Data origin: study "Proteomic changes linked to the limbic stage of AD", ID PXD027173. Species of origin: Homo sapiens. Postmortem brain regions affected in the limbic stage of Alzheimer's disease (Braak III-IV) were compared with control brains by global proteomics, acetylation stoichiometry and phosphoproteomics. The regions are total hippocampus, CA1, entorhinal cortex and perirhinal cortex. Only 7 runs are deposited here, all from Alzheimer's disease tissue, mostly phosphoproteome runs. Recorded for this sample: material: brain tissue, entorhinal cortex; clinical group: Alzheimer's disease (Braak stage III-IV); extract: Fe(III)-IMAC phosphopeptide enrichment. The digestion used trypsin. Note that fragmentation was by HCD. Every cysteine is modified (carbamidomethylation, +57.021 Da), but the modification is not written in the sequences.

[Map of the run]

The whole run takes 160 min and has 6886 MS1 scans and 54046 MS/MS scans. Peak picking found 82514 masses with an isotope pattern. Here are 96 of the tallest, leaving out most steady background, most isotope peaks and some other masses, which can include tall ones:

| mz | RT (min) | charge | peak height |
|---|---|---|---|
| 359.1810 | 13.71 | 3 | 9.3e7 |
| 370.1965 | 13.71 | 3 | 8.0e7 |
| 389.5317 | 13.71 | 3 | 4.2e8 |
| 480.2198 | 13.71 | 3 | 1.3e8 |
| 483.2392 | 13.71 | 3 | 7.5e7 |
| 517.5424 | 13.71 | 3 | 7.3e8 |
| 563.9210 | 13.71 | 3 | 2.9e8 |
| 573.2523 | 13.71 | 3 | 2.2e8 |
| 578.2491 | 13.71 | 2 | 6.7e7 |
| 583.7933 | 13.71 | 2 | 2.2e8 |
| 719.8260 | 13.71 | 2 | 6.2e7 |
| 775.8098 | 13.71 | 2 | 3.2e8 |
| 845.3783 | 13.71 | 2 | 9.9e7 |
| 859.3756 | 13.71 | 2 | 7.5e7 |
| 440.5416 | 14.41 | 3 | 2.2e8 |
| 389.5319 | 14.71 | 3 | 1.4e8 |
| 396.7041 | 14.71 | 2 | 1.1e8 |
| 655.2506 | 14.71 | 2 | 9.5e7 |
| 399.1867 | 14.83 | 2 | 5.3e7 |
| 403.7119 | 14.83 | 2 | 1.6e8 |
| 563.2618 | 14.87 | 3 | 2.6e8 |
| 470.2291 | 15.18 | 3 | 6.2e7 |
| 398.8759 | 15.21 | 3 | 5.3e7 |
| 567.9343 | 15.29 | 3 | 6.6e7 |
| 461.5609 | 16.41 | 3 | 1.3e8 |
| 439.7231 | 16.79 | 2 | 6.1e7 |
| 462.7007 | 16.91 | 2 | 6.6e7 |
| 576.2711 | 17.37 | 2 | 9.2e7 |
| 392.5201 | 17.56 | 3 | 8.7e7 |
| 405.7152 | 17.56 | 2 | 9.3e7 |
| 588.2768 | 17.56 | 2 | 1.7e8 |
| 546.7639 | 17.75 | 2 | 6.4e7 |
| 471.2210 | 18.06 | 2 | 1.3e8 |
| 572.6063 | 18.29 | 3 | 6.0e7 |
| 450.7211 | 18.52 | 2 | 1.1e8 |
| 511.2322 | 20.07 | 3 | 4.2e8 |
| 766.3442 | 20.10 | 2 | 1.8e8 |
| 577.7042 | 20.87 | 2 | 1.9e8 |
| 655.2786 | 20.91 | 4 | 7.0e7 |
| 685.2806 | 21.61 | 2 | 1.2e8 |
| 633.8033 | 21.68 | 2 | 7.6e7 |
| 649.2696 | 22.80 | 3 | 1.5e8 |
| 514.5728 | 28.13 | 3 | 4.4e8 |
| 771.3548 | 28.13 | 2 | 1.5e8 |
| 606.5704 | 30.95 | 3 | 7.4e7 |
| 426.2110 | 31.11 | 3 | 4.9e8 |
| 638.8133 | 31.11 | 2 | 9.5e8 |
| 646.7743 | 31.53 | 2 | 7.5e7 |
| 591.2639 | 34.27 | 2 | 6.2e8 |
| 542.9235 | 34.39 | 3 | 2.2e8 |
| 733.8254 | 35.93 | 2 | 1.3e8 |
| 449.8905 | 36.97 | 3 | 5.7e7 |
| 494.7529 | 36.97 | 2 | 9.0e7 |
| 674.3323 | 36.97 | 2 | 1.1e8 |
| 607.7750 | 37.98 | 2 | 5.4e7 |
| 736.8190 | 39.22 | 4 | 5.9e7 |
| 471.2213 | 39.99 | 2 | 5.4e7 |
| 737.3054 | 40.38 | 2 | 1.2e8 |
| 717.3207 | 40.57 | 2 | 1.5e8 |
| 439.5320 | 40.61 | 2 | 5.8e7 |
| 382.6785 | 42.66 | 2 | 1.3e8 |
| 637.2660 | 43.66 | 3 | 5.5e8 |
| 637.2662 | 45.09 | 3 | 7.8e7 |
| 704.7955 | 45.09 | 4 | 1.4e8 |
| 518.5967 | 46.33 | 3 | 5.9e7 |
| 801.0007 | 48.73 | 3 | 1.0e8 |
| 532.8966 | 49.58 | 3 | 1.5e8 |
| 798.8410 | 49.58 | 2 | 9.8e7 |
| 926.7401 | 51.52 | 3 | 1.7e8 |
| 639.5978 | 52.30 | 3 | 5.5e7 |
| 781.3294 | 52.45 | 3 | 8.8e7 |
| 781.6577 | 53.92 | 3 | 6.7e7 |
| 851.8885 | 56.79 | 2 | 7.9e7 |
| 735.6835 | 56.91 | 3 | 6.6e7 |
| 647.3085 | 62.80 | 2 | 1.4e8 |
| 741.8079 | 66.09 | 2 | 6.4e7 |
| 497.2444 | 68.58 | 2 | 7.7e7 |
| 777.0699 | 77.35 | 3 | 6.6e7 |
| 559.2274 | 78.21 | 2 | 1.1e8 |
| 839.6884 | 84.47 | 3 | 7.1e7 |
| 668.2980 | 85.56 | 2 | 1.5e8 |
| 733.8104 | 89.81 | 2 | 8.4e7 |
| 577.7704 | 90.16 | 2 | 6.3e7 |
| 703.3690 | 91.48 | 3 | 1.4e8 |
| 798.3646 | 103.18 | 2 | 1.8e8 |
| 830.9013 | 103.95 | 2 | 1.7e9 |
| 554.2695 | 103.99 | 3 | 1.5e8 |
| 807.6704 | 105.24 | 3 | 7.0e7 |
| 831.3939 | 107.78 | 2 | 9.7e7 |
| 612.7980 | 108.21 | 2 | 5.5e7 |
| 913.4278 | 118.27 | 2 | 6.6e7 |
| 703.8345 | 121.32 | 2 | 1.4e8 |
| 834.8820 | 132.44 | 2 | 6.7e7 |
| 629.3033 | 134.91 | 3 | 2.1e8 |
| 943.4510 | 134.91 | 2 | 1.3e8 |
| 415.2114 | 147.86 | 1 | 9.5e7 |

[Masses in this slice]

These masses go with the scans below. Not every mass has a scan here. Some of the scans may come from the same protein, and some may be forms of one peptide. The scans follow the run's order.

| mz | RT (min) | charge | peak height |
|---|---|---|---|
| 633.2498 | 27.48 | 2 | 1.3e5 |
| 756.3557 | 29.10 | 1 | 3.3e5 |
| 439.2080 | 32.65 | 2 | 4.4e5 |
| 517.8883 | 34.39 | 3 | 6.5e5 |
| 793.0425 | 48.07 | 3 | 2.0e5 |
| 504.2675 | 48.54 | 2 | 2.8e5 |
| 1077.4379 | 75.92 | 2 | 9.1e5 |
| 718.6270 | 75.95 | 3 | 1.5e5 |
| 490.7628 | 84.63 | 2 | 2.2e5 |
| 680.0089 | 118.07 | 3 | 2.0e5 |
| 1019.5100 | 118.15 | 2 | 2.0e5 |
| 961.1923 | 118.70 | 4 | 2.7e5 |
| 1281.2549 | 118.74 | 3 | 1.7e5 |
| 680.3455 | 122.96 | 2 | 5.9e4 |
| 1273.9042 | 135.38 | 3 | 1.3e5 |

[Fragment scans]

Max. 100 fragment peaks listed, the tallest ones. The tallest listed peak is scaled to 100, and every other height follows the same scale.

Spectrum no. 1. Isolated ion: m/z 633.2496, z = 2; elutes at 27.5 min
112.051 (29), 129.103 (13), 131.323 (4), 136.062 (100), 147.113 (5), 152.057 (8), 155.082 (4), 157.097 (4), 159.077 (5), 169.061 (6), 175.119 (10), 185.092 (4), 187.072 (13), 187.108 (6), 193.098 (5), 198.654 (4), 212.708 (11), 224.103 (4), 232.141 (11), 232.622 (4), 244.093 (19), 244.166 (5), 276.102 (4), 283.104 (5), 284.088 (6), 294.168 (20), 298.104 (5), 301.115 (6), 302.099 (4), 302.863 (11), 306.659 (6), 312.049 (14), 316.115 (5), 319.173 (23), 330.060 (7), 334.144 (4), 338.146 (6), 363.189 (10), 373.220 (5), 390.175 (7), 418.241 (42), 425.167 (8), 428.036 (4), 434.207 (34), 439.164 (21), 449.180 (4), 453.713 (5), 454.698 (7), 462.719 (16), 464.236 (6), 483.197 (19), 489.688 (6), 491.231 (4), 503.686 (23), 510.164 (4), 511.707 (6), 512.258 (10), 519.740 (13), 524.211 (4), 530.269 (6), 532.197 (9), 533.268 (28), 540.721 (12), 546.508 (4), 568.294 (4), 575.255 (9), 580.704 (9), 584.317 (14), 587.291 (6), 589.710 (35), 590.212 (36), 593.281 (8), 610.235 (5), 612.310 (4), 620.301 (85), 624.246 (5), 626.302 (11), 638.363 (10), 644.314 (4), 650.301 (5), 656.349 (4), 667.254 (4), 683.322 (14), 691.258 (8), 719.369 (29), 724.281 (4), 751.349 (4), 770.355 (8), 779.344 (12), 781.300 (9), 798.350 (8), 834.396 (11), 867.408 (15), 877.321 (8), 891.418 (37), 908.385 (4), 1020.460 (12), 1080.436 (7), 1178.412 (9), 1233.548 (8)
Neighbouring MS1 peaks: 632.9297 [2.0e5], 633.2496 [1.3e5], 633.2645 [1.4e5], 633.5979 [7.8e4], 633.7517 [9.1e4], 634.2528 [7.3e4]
Peak identities: 175.119 y1 +R, 232.141 y2 +G, 610.235 y6, 667.254 y7 +G, 724.281 y8 +G, 781.300 y9 +G, 483.197 y11++ +PS, 511.707 y12++ +G, 187.072 b2 +[Acetyl]-SG, 244.093 b3 +G, 301.115 b4 +G, 512.258 y6-H3PO4, 626.302 y8-H3PO4, 683.322 y9-H3PO4, 770.355 y10-H3PO4, 867.408 y11-H3PO4, 434.207 y11-H3PO4++, 462.719 y12-H3PO4++, 491.231 y13-H3PO4++, 519.740 y14-H3PO4++, 169.061 b2-H2O, 283.104 b4-H2O, 524.211 b7-H2O, 159.077 a2, 624.246 prec-H2O++
Candidate: [Acetyl]-SGGGPSGGGPGGS[Phospho]GR
Confidence in the match: highly likely, 85%
Could also be: [Acetyl]-SGGGPS[Phospho]GGGPGGSGR (less likely, 15%)
The site of the modification is ambiguous.
Protein: Glycogen synthase kinase-3 alpha (GSK3A, P49840)

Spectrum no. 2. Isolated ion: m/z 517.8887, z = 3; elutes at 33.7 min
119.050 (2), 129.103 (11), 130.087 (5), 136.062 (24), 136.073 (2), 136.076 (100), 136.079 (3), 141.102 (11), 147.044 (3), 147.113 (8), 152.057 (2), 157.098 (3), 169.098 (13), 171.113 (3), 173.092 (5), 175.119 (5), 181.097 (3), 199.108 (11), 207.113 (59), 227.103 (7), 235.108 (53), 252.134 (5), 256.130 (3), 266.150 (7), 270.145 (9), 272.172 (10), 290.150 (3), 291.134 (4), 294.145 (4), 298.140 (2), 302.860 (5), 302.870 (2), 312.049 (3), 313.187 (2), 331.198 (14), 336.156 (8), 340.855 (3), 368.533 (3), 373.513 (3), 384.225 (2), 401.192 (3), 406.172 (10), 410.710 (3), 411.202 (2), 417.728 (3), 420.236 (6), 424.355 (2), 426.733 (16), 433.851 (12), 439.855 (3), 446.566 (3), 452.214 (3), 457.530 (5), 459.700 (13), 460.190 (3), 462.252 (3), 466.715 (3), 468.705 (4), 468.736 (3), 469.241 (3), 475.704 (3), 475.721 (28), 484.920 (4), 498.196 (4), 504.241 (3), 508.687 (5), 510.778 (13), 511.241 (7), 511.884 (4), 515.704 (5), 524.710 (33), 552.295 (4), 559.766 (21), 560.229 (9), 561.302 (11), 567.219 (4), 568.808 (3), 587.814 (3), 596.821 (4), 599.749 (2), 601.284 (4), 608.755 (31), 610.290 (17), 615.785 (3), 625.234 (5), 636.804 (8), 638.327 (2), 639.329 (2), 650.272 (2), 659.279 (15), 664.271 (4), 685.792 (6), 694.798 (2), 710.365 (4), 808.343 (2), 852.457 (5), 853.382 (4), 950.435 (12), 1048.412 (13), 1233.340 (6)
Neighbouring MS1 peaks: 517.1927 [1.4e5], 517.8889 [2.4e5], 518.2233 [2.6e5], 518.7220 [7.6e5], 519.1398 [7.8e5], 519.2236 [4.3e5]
Peak identities: 147.113 y1 +K, 331.198 y3 +PS, 498.196 y4 +S[Phospho], 1048.412 y9, 524.710 y9++, 560.229 y10++ +A, 608.755 y11++ +P, 406.172 y11+++, 659.279 y12++ +T, 439.855 y12+++, 694.798 y13++ +A, 235.108 b2 +YA, 336.156 b3 +T, 504.241 b5 +PA, 129.103 y1-H2O, 130.087 y1-NH3, 313.187 y3-H2O, 157.098 y3-H2O++, 567.219 y5-H3PO4, 853.382 y8-H3PO4, 950.435 y9-H3PO4, 475.721 y9-H3PO4++, 515.704 y9-H2O++, 511.241 y10-H3PO4++, 559.766 y11-H3PO4++, 599.749 y11-H2O++, 610.290 y12-H3PO4++, 650.272 y12-H2O++, 685.792 y13-H2O++, 207.113 a2, 511.884 prec-H2O+++, 141.102 internal-PA-CO, 169.098 internal-PA, 171.113 internal-TP-CO, 173.092 internal-AT, 181.097 internal-TP-H2O, 199.108 internal-TP, 252.134 internal-ATP-H2O, 256.130 internal-APS, 266.150 internal-PAP, 270.145 internal-ATP, 384.225 internal-PSAK, 136.076 immonium Y
Candidate: YATPAPSAKS[Phospho]S[Phospho]PSK
Confidence in the match: more likely than not, 80%
Could also be: YATPAPS[Phospho]AKSS[Phospho]PSK (less likely, 15%)
The site of the modification is ambiguous.
Protein: Dihydropyrimidinase-related protein 1 (CRMP1, Q14194)

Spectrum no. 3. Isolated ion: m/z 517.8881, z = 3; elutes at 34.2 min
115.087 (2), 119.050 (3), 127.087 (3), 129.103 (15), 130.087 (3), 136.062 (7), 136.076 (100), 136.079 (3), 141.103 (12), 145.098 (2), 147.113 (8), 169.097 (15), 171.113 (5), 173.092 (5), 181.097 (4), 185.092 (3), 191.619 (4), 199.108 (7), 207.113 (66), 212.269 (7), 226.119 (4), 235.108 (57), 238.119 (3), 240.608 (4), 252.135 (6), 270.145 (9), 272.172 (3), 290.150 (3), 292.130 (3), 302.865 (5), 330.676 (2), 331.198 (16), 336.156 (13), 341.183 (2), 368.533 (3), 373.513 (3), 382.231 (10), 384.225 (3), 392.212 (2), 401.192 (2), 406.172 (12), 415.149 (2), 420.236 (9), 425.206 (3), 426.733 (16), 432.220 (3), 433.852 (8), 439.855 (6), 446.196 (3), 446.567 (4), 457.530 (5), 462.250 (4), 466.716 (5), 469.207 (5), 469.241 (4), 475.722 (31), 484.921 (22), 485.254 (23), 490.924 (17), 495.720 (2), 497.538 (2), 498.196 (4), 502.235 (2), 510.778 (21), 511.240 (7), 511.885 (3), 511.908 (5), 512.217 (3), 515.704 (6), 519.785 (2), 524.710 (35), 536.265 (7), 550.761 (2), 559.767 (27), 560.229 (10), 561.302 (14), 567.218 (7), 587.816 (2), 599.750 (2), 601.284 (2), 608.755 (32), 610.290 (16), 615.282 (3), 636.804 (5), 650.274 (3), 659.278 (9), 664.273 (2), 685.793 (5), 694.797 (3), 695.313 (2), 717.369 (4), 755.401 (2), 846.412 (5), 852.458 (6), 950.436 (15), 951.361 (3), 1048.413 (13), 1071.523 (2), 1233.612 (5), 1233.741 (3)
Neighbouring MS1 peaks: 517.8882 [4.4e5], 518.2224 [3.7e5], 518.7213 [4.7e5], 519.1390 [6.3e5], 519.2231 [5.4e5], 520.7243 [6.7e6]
Peak identities: 147.113 y1 +K, 331.198 y3 +PS, 498.196 y4 +S[Phospho], 951.361 y8, 1048.413 y9 +P, 524.710 y9++, 560.229 y10++ +A, 608.755 y11++ +P, 406.172 y11+++, 659.278 y12++ +T, 439.855 y12+++, 694.797 y13++ +A, 235.108 b2 +YA, 336.156 b3 +T, 129.103 y1-H2O, 130.087 y1-NH3, 567.218 y5-H3PO4, 695.313 y6-H3PO4, 950.436 y9-H3PO4, 475.722 y9-H3PO4++, 515.704 y9-H2O++, 511.240 y10-H3PO4++, 559.767 y11-H3PO4++, 599.750 y11-H2O++, 610.290 y12-H3PO4++, 650.274 y12-H2O++, 685.793 y13-H2O++, 207.113 a2, 511.885 prec-H2O+++, 512.217 prec-NH3+++, 141.103 internal-PA-CO, 145.098 internal-AT-CO, 169.097 internal-PA, 171.113 internal-TP-CO, 173.092 internal-AT, 181.097 internal-TP-H2O, 185.092 internal-PS, 199.108 internal-TP, 252.135 internal-ATP-H2O, 270.145 internal-ATP, 341.183 internal-ATPA, 384.225 internal-PSAK, 136.076 immonium Y
Candidate: YATPAPSAKS[Phospho]S[Phospho]PSK
Confidence in the match: highly likely, 95%
Could also be: -
Protein: Dihydropyrimidinase-related protein 1 (CRMP1, Q14194)

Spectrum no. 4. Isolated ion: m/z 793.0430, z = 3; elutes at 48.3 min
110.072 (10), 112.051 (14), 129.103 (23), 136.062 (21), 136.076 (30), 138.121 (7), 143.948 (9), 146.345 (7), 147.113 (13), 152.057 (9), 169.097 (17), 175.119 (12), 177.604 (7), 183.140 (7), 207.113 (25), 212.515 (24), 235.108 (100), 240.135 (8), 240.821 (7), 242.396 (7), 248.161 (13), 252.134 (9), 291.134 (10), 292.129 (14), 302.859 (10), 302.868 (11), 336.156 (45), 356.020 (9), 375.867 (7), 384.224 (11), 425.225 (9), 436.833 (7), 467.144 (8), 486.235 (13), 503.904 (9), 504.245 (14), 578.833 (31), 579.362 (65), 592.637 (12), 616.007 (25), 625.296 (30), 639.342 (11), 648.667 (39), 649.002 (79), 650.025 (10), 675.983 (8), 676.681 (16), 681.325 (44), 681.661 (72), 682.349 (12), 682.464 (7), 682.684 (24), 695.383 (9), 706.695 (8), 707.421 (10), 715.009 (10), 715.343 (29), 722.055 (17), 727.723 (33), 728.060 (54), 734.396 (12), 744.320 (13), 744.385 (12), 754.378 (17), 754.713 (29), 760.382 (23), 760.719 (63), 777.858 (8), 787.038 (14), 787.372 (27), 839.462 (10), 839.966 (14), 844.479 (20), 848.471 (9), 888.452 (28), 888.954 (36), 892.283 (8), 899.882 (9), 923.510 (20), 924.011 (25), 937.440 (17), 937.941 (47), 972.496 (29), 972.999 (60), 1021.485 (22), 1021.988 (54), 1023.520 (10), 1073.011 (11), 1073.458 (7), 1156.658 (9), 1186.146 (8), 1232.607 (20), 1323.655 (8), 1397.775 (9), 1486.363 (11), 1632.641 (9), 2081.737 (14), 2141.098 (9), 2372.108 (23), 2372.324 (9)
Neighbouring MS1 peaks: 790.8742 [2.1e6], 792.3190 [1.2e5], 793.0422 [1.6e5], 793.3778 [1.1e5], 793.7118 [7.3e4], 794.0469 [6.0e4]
Compared with scan 3, the neutral mass is about 825.46 Da heavier. Recurring here: that scan's b2 and b3. Moved by the same mass, divided by the ion's charge: scan 3's y3 to 1156.658 (y10 here), y4 to 1323.655 (y11 here), y9++ to 937.440 (y16++ here), y11++ to 1021.485 (y18++ here), y11+++ to 681.325 (y18+++ here).
Peak identities: 175.119 y1 +R, 579.362 y5, 707.421 y6 +Q, 844.479 y7 +H, 1156.658 y10 +PSK, 578.833 y10++, 1323.655 y11 +S[Phospho], 937.440 y16++, 1021.485 y18++ +PA, 681.325 y18+++, 715.009 y19+++ +T, 235.108 b2 +YA, 336.156 b3 +T, 504.245 b5 +PA, 899.882 b16++, 888.452 y16-H3PO4++, 972.496 y18-H3PO4++, 486.235 b5-H2O, 207.113 a2, 760.382 prec-H3PO4+++, 787.038 prec-H2O+++, 787.372 prec-NH3+++, 384.224 internal-PSAK, 110.072 immonium H, 136.076 immonium Y, 681.661 y18+++ 13C, 888.954 y16-H3PO4++ 13C, 972.999 y18-H3PO4++ 13C
Candidate: YATPAPSAKS[Phospho]S[Phospho]PSKHQPPPIR
Confidence in the match: more likely than not, 70%
Could also be: YATPAPS[Phospho]AKSS[Phospho]PSKHQPPPIR (less likely, 15%)
The site of the modification is ambiguous.
Protein: Dihydropyrimidinase-related protein 1 (CRMP1, Q14194)

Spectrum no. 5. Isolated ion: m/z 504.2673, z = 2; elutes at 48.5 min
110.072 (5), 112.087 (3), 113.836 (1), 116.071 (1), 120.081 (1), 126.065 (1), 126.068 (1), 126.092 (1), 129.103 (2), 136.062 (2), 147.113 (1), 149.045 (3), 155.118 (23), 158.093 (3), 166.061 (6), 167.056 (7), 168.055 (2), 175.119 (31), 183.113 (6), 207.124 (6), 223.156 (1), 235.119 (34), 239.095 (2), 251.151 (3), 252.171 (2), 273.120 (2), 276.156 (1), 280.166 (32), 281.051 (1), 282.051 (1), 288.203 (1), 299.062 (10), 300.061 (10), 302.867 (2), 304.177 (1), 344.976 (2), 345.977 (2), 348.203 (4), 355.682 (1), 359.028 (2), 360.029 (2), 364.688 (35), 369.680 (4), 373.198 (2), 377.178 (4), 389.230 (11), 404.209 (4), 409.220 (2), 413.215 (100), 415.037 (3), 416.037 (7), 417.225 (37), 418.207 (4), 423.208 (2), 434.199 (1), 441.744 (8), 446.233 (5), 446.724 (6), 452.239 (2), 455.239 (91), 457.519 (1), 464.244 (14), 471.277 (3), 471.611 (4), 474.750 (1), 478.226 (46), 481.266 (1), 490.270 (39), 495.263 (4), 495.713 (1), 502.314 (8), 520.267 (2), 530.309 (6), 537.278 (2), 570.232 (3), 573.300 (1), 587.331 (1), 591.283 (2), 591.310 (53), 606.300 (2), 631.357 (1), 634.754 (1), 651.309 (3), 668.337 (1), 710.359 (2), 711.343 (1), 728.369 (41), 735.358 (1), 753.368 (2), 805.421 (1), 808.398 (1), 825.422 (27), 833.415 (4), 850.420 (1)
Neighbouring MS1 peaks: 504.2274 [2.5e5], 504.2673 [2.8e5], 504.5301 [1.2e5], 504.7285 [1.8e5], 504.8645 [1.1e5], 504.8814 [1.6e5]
Peak identities: 175.119 y1 +R, 377.178 y3 +SD, 478.226 y4 +T, 591.310 y5 +I, 728.369 y6 +H, 364.688 y6++, 825.422 y7 +P, 413.215 y7++, 183.113 b2 +S[Dehydrated]I, 280.166 b3 +P, 417.225 b4 +H, 530.309 b5 +I, 631.357 b6 +T, 833.415 b8 +SD, 158.093 y1-NH3, 273.120 y2-NH3, 573.300 y5-H2O, 710.359 y6-H2O, 711.343 y6-NH3, 355.682 y6-H2O++, 808.398 y7-NH3, 404.209 y7-H2O++, 155.118 a2, 252.171 a3, 389.230 a4, 502.314 a5, 805.421 a8, 495.263 prec-H2O++, 207.124 internal-PH-CO, 223.156 internal-HI-CO, 235.119 internal-PH, 251.151 internal-HI, 348.203 internal-IPH, 651.309 internal-PHITSD, 110.072 immonium H, 112.087 immonium R-NH3
Candidate: S[Dehydrated]IPHITSDR
Confidence in the match: highly likely, 90%
Could also be: -
Protein: Dihydropyrimidinase-related protein 1 (CRMP1, Q14194)

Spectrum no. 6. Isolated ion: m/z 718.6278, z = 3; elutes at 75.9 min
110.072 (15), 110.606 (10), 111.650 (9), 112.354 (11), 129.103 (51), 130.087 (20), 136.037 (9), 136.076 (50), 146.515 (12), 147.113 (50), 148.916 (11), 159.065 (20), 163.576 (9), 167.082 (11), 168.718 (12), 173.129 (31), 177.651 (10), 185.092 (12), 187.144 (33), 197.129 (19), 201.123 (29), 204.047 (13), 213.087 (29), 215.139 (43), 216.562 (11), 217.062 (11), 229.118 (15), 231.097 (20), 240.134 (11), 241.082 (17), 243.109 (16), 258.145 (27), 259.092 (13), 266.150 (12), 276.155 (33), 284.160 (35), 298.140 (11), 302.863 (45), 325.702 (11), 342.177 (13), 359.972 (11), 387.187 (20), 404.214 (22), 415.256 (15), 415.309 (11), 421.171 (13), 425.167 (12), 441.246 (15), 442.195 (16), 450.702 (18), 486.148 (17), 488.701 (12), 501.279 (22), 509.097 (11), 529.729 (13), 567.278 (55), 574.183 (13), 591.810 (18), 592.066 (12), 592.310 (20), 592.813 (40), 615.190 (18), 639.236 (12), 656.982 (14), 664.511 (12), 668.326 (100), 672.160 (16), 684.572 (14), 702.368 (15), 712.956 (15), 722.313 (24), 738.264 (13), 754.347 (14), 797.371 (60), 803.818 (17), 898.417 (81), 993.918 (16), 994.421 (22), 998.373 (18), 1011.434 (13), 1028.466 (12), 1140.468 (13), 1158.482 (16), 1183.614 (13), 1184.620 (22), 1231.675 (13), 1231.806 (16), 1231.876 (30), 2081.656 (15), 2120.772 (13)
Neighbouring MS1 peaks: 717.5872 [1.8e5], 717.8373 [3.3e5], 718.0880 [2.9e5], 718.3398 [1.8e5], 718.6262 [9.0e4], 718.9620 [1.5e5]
Peak identities: 147.113 y1 +K, 276.155 y2 +E, 404.214 y3 +Q, 567.278 y4 +Y, 668.326 y5 +T, 797.371 y6 +E, 898.417 y7 +T, 215.139 b2 +LT, 415.256 b4 +SI, 998.373 b9, 129.103 y1-H2O, 130.087 y1-NH3, 258.145 y2-H2O, 387.187 y3-NH3, 197.129 b2-H2O, 284.160 b3-H2O, 1158.482 b11-H3PO4, 187.144 a2, 712.956 prec-NH3+++, 421.171 internal-YQE, 136.076 immonium Y
Candidate: LTSIGS[Phospho]DEDEETETYQEK
Confidence in the match: highly likely, 85%
Could also be: LTS[Phospho]IGSDEDEETETYQEK (less likely, 15%)
The site of the modification is ambiguous.
Protein: Solute carrier family 12 member 6 (SLC12A6, Q9UHW9)

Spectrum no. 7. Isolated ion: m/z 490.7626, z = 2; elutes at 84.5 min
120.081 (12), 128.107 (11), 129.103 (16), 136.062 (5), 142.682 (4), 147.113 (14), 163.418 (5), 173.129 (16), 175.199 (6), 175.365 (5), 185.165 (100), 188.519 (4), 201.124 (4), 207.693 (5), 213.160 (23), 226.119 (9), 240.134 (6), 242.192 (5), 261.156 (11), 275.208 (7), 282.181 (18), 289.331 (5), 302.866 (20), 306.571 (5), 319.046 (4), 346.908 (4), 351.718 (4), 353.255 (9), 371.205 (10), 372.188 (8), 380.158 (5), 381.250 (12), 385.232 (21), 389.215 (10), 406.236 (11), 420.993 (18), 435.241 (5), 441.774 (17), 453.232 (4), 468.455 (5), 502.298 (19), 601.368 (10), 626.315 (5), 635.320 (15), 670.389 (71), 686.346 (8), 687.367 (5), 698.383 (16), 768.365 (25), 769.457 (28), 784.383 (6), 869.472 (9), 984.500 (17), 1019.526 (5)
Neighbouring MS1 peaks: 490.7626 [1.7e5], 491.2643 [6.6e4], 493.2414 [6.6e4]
Peak identities: 147.113 y1 +K, 261.156 y2 +N, 389.215 y3 +Q, 502.298 y4 +L, 601.368 y5 +V, 768.365 y6 +S[Phospho], 213.160 b2 +LV, 380.158 b3 +S[Phospho], 129.103 y1-H2O, 371.205 y3-H2O, 372.188 y3-NH3, 670.389 y6-H3PO4, 769.457 y7-H3PO4, 385.232 y7-H3PO4++, 282.181 b3-H3PO4, 381.250 b4-H3PO4, 185.165 a2, 441.774 prec-H3PO4++
Candidate: LVS[Phospho]VLQNK
Confidence in the match: almost certain, 99%
Could also be: -
Protein: Alanine--tRNA ligase, cytoplasmic (AARS1, P49588)

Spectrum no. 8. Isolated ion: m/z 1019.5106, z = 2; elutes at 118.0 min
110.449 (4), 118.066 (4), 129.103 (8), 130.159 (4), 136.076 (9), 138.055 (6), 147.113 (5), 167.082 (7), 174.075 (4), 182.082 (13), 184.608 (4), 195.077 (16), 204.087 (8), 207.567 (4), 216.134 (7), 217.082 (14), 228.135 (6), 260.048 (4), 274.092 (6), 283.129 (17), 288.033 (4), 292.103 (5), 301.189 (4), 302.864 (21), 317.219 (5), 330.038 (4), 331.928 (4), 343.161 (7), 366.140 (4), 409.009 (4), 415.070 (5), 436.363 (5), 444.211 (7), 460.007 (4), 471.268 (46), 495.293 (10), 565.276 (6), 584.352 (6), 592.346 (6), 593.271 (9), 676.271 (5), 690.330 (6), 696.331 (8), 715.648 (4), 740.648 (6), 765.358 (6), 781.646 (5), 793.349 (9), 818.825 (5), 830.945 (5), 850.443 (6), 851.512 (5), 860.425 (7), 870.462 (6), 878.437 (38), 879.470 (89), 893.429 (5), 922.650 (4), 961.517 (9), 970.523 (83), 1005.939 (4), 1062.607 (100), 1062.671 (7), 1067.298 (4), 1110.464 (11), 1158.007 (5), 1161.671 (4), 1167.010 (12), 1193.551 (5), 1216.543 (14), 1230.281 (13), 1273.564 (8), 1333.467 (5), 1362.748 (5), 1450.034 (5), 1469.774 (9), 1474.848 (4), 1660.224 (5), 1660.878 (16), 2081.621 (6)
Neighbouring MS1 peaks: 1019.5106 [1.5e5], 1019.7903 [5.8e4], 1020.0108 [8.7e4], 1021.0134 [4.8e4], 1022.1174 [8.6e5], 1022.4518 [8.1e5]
Peak identities: 471.268 y5, 584.352 y6 +L, 851.512 y9 +GPL, 1062.607 y12 +PGG, 1161.671 y13 +V, 1362.748 y16 +GSG, 1660.878 y20, 830.945 y20++, 879.470 y21++ +P, 676.271 b7, 870.462 y21-H2O++, 878.437 b11-H3PO4, 1469.774 b18-H3PO4, 970.523 prec-H3PO4++
Candidate: LS[Phospho]PPGGSGSGVPGGGPLLPAAGR
Confidence in the match: highly likely, 90%
Could also be: -
Protein: Neuroligin-2 (NLGN2, Q8NFZ4)

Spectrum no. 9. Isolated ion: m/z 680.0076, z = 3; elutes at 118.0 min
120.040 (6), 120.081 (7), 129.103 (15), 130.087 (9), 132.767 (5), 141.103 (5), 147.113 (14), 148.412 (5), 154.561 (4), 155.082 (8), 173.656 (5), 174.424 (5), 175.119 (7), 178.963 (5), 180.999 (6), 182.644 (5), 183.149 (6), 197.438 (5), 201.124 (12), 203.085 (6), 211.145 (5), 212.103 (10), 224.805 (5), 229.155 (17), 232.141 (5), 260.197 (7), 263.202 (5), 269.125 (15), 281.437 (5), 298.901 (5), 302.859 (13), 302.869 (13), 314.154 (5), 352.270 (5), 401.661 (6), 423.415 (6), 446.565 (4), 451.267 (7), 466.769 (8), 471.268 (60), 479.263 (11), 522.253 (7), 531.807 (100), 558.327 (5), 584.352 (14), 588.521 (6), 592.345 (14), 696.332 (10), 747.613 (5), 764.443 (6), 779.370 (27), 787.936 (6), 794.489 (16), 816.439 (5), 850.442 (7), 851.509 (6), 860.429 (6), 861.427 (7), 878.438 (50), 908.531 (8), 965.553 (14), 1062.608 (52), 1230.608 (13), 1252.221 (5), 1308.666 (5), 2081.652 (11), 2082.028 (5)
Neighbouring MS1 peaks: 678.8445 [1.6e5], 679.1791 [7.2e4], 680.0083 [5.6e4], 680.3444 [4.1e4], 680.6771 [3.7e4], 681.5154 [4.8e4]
Peak identities: 175.119 y1 +R, 232.141 y2 +G, 471.268 y5 +PAA, 584.352 y6 +L, 794.489 y8 +PL, 851.509 y9 +G, 908.531 y10 +G, 965.553 y11 +G, 1062.608 y12 +P, 531.807 y12++, 201.124 b2 +LS, 779.370 b10-H3PO4, 878.438 b11-H3PO4, 155.082 internal-PG, 183.149 internal-PL-CO, 211.145 internal-PL, 212.103 internal-PGG, 269.125 internal-PGGG, 479.263 internal-PGGGPL
Candidate: LSPPGGSGS[Phospho]GVPGGGPLLPAAGR
Confidence in the match: about even, 45%
Could also be: LSPPGGS[Phospho]GSGVPGGGPLLPAAGR (about even, 40%); LS[Phospho]PPGGSGSGVPGGGPLLPAAGR (less likely, 10%)
The site of the modification is ambiguous.
Protein: Neuroligin-2 (NLGN2, Q8NFZ4)

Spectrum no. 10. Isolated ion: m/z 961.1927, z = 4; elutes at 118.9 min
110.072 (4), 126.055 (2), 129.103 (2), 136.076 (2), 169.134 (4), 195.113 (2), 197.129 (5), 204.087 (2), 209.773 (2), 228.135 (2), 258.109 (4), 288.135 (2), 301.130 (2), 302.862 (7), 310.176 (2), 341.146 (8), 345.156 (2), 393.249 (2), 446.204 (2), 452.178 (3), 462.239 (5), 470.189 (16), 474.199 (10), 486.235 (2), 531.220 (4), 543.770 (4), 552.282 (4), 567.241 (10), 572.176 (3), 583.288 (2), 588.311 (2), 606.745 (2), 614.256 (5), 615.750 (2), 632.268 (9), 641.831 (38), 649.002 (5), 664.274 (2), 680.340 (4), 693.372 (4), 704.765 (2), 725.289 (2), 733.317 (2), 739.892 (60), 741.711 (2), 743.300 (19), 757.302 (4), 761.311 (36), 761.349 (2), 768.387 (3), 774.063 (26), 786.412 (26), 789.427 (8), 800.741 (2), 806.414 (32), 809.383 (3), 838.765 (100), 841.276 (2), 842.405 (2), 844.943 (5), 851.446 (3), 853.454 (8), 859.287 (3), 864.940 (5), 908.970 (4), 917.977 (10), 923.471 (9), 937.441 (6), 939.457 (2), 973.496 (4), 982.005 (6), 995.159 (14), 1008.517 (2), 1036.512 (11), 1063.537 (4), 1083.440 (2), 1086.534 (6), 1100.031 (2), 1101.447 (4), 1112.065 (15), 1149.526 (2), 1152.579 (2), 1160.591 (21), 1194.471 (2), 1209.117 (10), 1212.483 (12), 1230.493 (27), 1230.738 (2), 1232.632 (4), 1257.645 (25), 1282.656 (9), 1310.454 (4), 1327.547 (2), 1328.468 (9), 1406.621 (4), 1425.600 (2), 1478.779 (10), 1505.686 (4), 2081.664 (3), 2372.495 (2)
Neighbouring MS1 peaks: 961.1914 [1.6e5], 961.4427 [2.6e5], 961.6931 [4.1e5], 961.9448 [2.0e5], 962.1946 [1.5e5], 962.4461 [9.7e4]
Peak identities: 588.311 y5, 786.412 y7 +PT, 923.471 y8 +H, 462.239 y8++, 1086.534 y9 +Y, 543.770 y9++, 1282.656 y11 +PV, 641.831 y11++, 1478.779 y13 +PV, 739.892 y13++, 789.427 y14++ +V, 853.454 y15++ +Q, 917.977 y16++ +E, 982.005 y17++ +Q, 1063.537 y18++ +Y, 1112.065 y19++ +P, 741.711 y19+++, 1160.591 y20++ +P, 774.063 y20+++, 1209.117 y21++ +P, 806.414 y21+++, 1257.645 y22++ +P, 838.765 y22+++, 995.159 y26+++, 572.176 b5, 859.287 b8 +GTE, 1328.468 b12, 844.943 y15-NH3++, 908.970 y16-H2O++, 973.496 y17-NH3++, 288.135 b3-H3PO4, 345.156 b4-H3PO4, 474.199 b5-H3PO4, 531.220 b6-H3PO4, 632.268 b7-H3PO4, 761.311 b8-H3PO4, 841.276 b8-H2O, 1101.447 b11-H3PO4, 1230.493 b12-H3PO4, 1310.454 b12-H2O, 1327.547 b13-H3PO4, 169.134 internal-VP-CO, 195.113 internal-PP, 197.129 internal-VP, 228.135 internal-QV, 258.109 internal-QE, 301.130 internal-YH, 341.146 internal-PDQ, 393.249 internal-VPVP, 470.189 internal-EPDQ, 486.235 internal-PPYQ, 552.282 internal-PPPPY, 567.241 internal-PDQEP, 583.288 internal-PPPYQ, 680.340 internal-PPPPYQ, 693.372 internal-PVPVYH, 110.072 immonium H, 136.076 immonium Y
Candidate: AS[Phospho]FGEGTEPDQEPPPPYQEQVPVPVYHPTPSQTR
Confidence in the match: almost certain, 98%
Could also be: -
Protein: RING finger protein 11 (RNF11, Q9Y3C5)

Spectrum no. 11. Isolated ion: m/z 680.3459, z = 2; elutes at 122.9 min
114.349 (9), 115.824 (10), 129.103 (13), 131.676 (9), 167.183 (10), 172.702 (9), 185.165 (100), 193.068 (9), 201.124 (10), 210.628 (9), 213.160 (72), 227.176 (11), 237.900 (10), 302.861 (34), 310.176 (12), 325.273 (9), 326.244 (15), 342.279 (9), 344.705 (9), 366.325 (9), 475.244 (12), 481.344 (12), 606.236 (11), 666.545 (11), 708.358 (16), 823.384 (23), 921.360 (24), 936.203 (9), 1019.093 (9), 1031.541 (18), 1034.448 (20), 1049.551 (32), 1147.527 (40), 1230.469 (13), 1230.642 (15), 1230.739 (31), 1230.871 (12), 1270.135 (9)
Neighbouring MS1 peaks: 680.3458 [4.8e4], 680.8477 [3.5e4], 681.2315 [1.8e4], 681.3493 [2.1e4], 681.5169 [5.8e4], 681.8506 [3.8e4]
Peak identities: 310.176 y2 +YK, 921.360 y7, 1034.448 y8 +L, 1147.527 y9 +L, 213.160 b2 +IV, 326.244 b3 +L, 129.103 y1-H2O, 708.358 y6-H3PO4, 823.384 y7-H3PO4, 1049.551 y9-H3PO4, 185.165 a2, 227.176 internal-LL
Candidate: IVLLDSS[Phospho]LEYK
Confidence in the match: about even, 60%
Could also be: IVLLDS[Phospho]SLEYK (less likely, 35%)
The site of the modification is ambiguous.
Protein: T-complex protein 1 subunit gamma (CCT3, P49368)

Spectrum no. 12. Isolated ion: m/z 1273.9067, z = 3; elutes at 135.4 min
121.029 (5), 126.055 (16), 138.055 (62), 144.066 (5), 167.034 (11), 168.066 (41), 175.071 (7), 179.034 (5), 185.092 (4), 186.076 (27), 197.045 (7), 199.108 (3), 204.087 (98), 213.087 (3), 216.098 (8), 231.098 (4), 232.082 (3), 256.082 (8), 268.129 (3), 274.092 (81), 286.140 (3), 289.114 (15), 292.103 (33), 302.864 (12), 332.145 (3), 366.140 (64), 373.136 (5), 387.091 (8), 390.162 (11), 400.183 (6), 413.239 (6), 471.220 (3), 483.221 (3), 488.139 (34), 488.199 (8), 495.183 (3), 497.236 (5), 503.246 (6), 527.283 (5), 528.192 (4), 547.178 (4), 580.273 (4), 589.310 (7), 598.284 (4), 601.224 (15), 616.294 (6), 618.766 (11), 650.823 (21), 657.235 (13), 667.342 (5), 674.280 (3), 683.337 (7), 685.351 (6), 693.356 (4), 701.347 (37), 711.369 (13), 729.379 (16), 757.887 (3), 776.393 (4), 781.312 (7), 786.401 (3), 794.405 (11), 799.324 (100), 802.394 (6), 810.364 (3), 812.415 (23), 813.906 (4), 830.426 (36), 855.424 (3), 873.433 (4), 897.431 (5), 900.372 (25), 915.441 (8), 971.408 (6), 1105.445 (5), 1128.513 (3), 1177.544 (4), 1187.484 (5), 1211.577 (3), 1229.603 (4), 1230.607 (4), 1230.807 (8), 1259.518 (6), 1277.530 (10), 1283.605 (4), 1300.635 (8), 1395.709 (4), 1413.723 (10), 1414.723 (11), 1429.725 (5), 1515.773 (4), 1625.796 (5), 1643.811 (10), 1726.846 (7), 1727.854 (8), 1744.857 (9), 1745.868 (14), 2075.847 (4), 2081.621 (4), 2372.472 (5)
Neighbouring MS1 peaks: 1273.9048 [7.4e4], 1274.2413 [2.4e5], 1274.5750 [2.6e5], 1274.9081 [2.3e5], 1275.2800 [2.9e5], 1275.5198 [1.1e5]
Peak identities: 387.091 y3 +NS[Phospho]S, 488.139 y4 +T, 601.224 y5 +L, 799.324 y7 +PT, 900.372 y8 +T, 971.408 y9 +A, 1187.484 y11 +TD, 2075.847 y19, 185.092 b2 +SP, 616.294 b7, 729.379 b8 +L, 830.426 b9 +T, 1229.603 b13, 1300.635 b14 +A, 1413.723 b15 +L, 1643.811 b17 +TE, 1744.857 b18 +T, 175.071 y2-H3PO4, 289.114 y3-H3PO4, 390.162 y4-H3PO4, 503.246 y5-H3PO4, 701.347 y7-H3PO4, 781.312 y7-H2O, 802.394 y8-H3PO4, 873.433 y9-H3PO4, 497.236 b6-H2O, 598.284 b7-H2O, 711.369 b8-H2O, 812.415 b9-H2O, 1283.605 b14-NH3, 1395.709 b15-H2O, 1625.796 b17-H2O, 1726.846 b18-H2O, 268.129 internal-TPS-H2O, 286.140 internal-TPS, 332.145 internal-TET, 400.183 internal-PSSQ, 413.239 internal-TLTP, 471.220 internal-PSSQA, 488.199 internal-PTSSD, 527.283 internal-PTLTN, 674.280 internal-PTSSDW, 1230.607 b13 13C, 1414.723 b15 13C, 1727.854 b18-H2O 13C, 1745.868 b18 13C
Candidate: SPAGTTTLTPSSQALTETPTSSDWQSTDATPTLTNS[Phospho]S
Confidence in the match: more likely than not, 80%
Could also be: SPAGTTTLTPSSQALTETPTSSDWQSTDATPTLTNSS[Phospho] (less likely, 10%)
The site of the modification is ambiguous.
Protein: Glycogen synthase kinase-3 alpha (GSK3A, P49840)

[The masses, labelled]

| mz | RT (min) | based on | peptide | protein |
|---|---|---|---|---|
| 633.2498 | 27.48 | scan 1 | [Acetyl]-SGGGPSGGGPGGS[Phospho]GR (site uncertain) | GSK3A |
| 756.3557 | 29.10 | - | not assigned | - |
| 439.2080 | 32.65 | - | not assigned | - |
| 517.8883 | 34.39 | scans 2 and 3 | YATPAPSAKS[Phospho]S[Phospho]PSK | CRMP1 |
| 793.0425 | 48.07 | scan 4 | YATPAPSAKS[Phospho]S[Phospho]PSKHQPPPIR (site uncertain) | CRMP1 |
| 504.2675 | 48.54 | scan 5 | S[Dehydrated]IPHITSDR | CRMP1 |
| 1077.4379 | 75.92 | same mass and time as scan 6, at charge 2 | LTSIGS[Phospho]DEDEETETYQEK (site uncertain) | SLC12A6 |
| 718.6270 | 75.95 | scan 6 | LTSIGS[Phospho]DEDEETETYQEK (site uncertain) | SLC12A6 |
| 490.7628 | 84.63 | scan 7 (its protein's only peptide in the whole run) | LVS[Phospho]VLQNK | AARS1 (rests on one peptide) |
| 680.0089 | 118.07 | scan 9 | LSPPGGSGS[Phospho]GVPGGGPLLPAAGR (site uncertain) | NLGN2 |
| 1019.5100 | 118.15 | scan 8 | LS[Phospho]PPGGSGSGVPGGGPLLPAAGR | NLGN2 |
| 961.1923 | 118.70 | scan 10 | AS[Phospho]FGEGTEPDQEPPPPYQEQVPVPVYHPTPSQTR | RNF11 |
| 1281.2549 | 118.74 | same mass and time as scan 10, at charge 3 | AS[Phospho]FGEGTEPDQEPPPPYQEQVPVPVYHPTPSQTR | RNF11 |
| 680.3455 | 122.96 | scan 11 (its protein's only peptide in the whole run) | IVLLDSS[Phospho]LEYK (site uncertain) | CCT3 (rests on one peptide) |
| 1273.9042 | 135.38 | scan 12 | SPAGTTTLTPSSQALTETPTSSDWQSTDATPTLTNS[Phospho]S (site uncertain) | GSK3A |

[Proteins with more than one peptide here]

- Scans 1 and 12: 2 peptides of Glycogen synthase kinase-3 alpha (GSK3A, P49840). These scans cover residues 2-16 and 447-483 of its 483 residues.
- Scans 2, 3, 4 and 5: 3 peptides of Dihydropyrimidinase-related protein 1 (CRMP1, Q14194). These scans cover residues 8-16 and 512-532 of its 572 residues.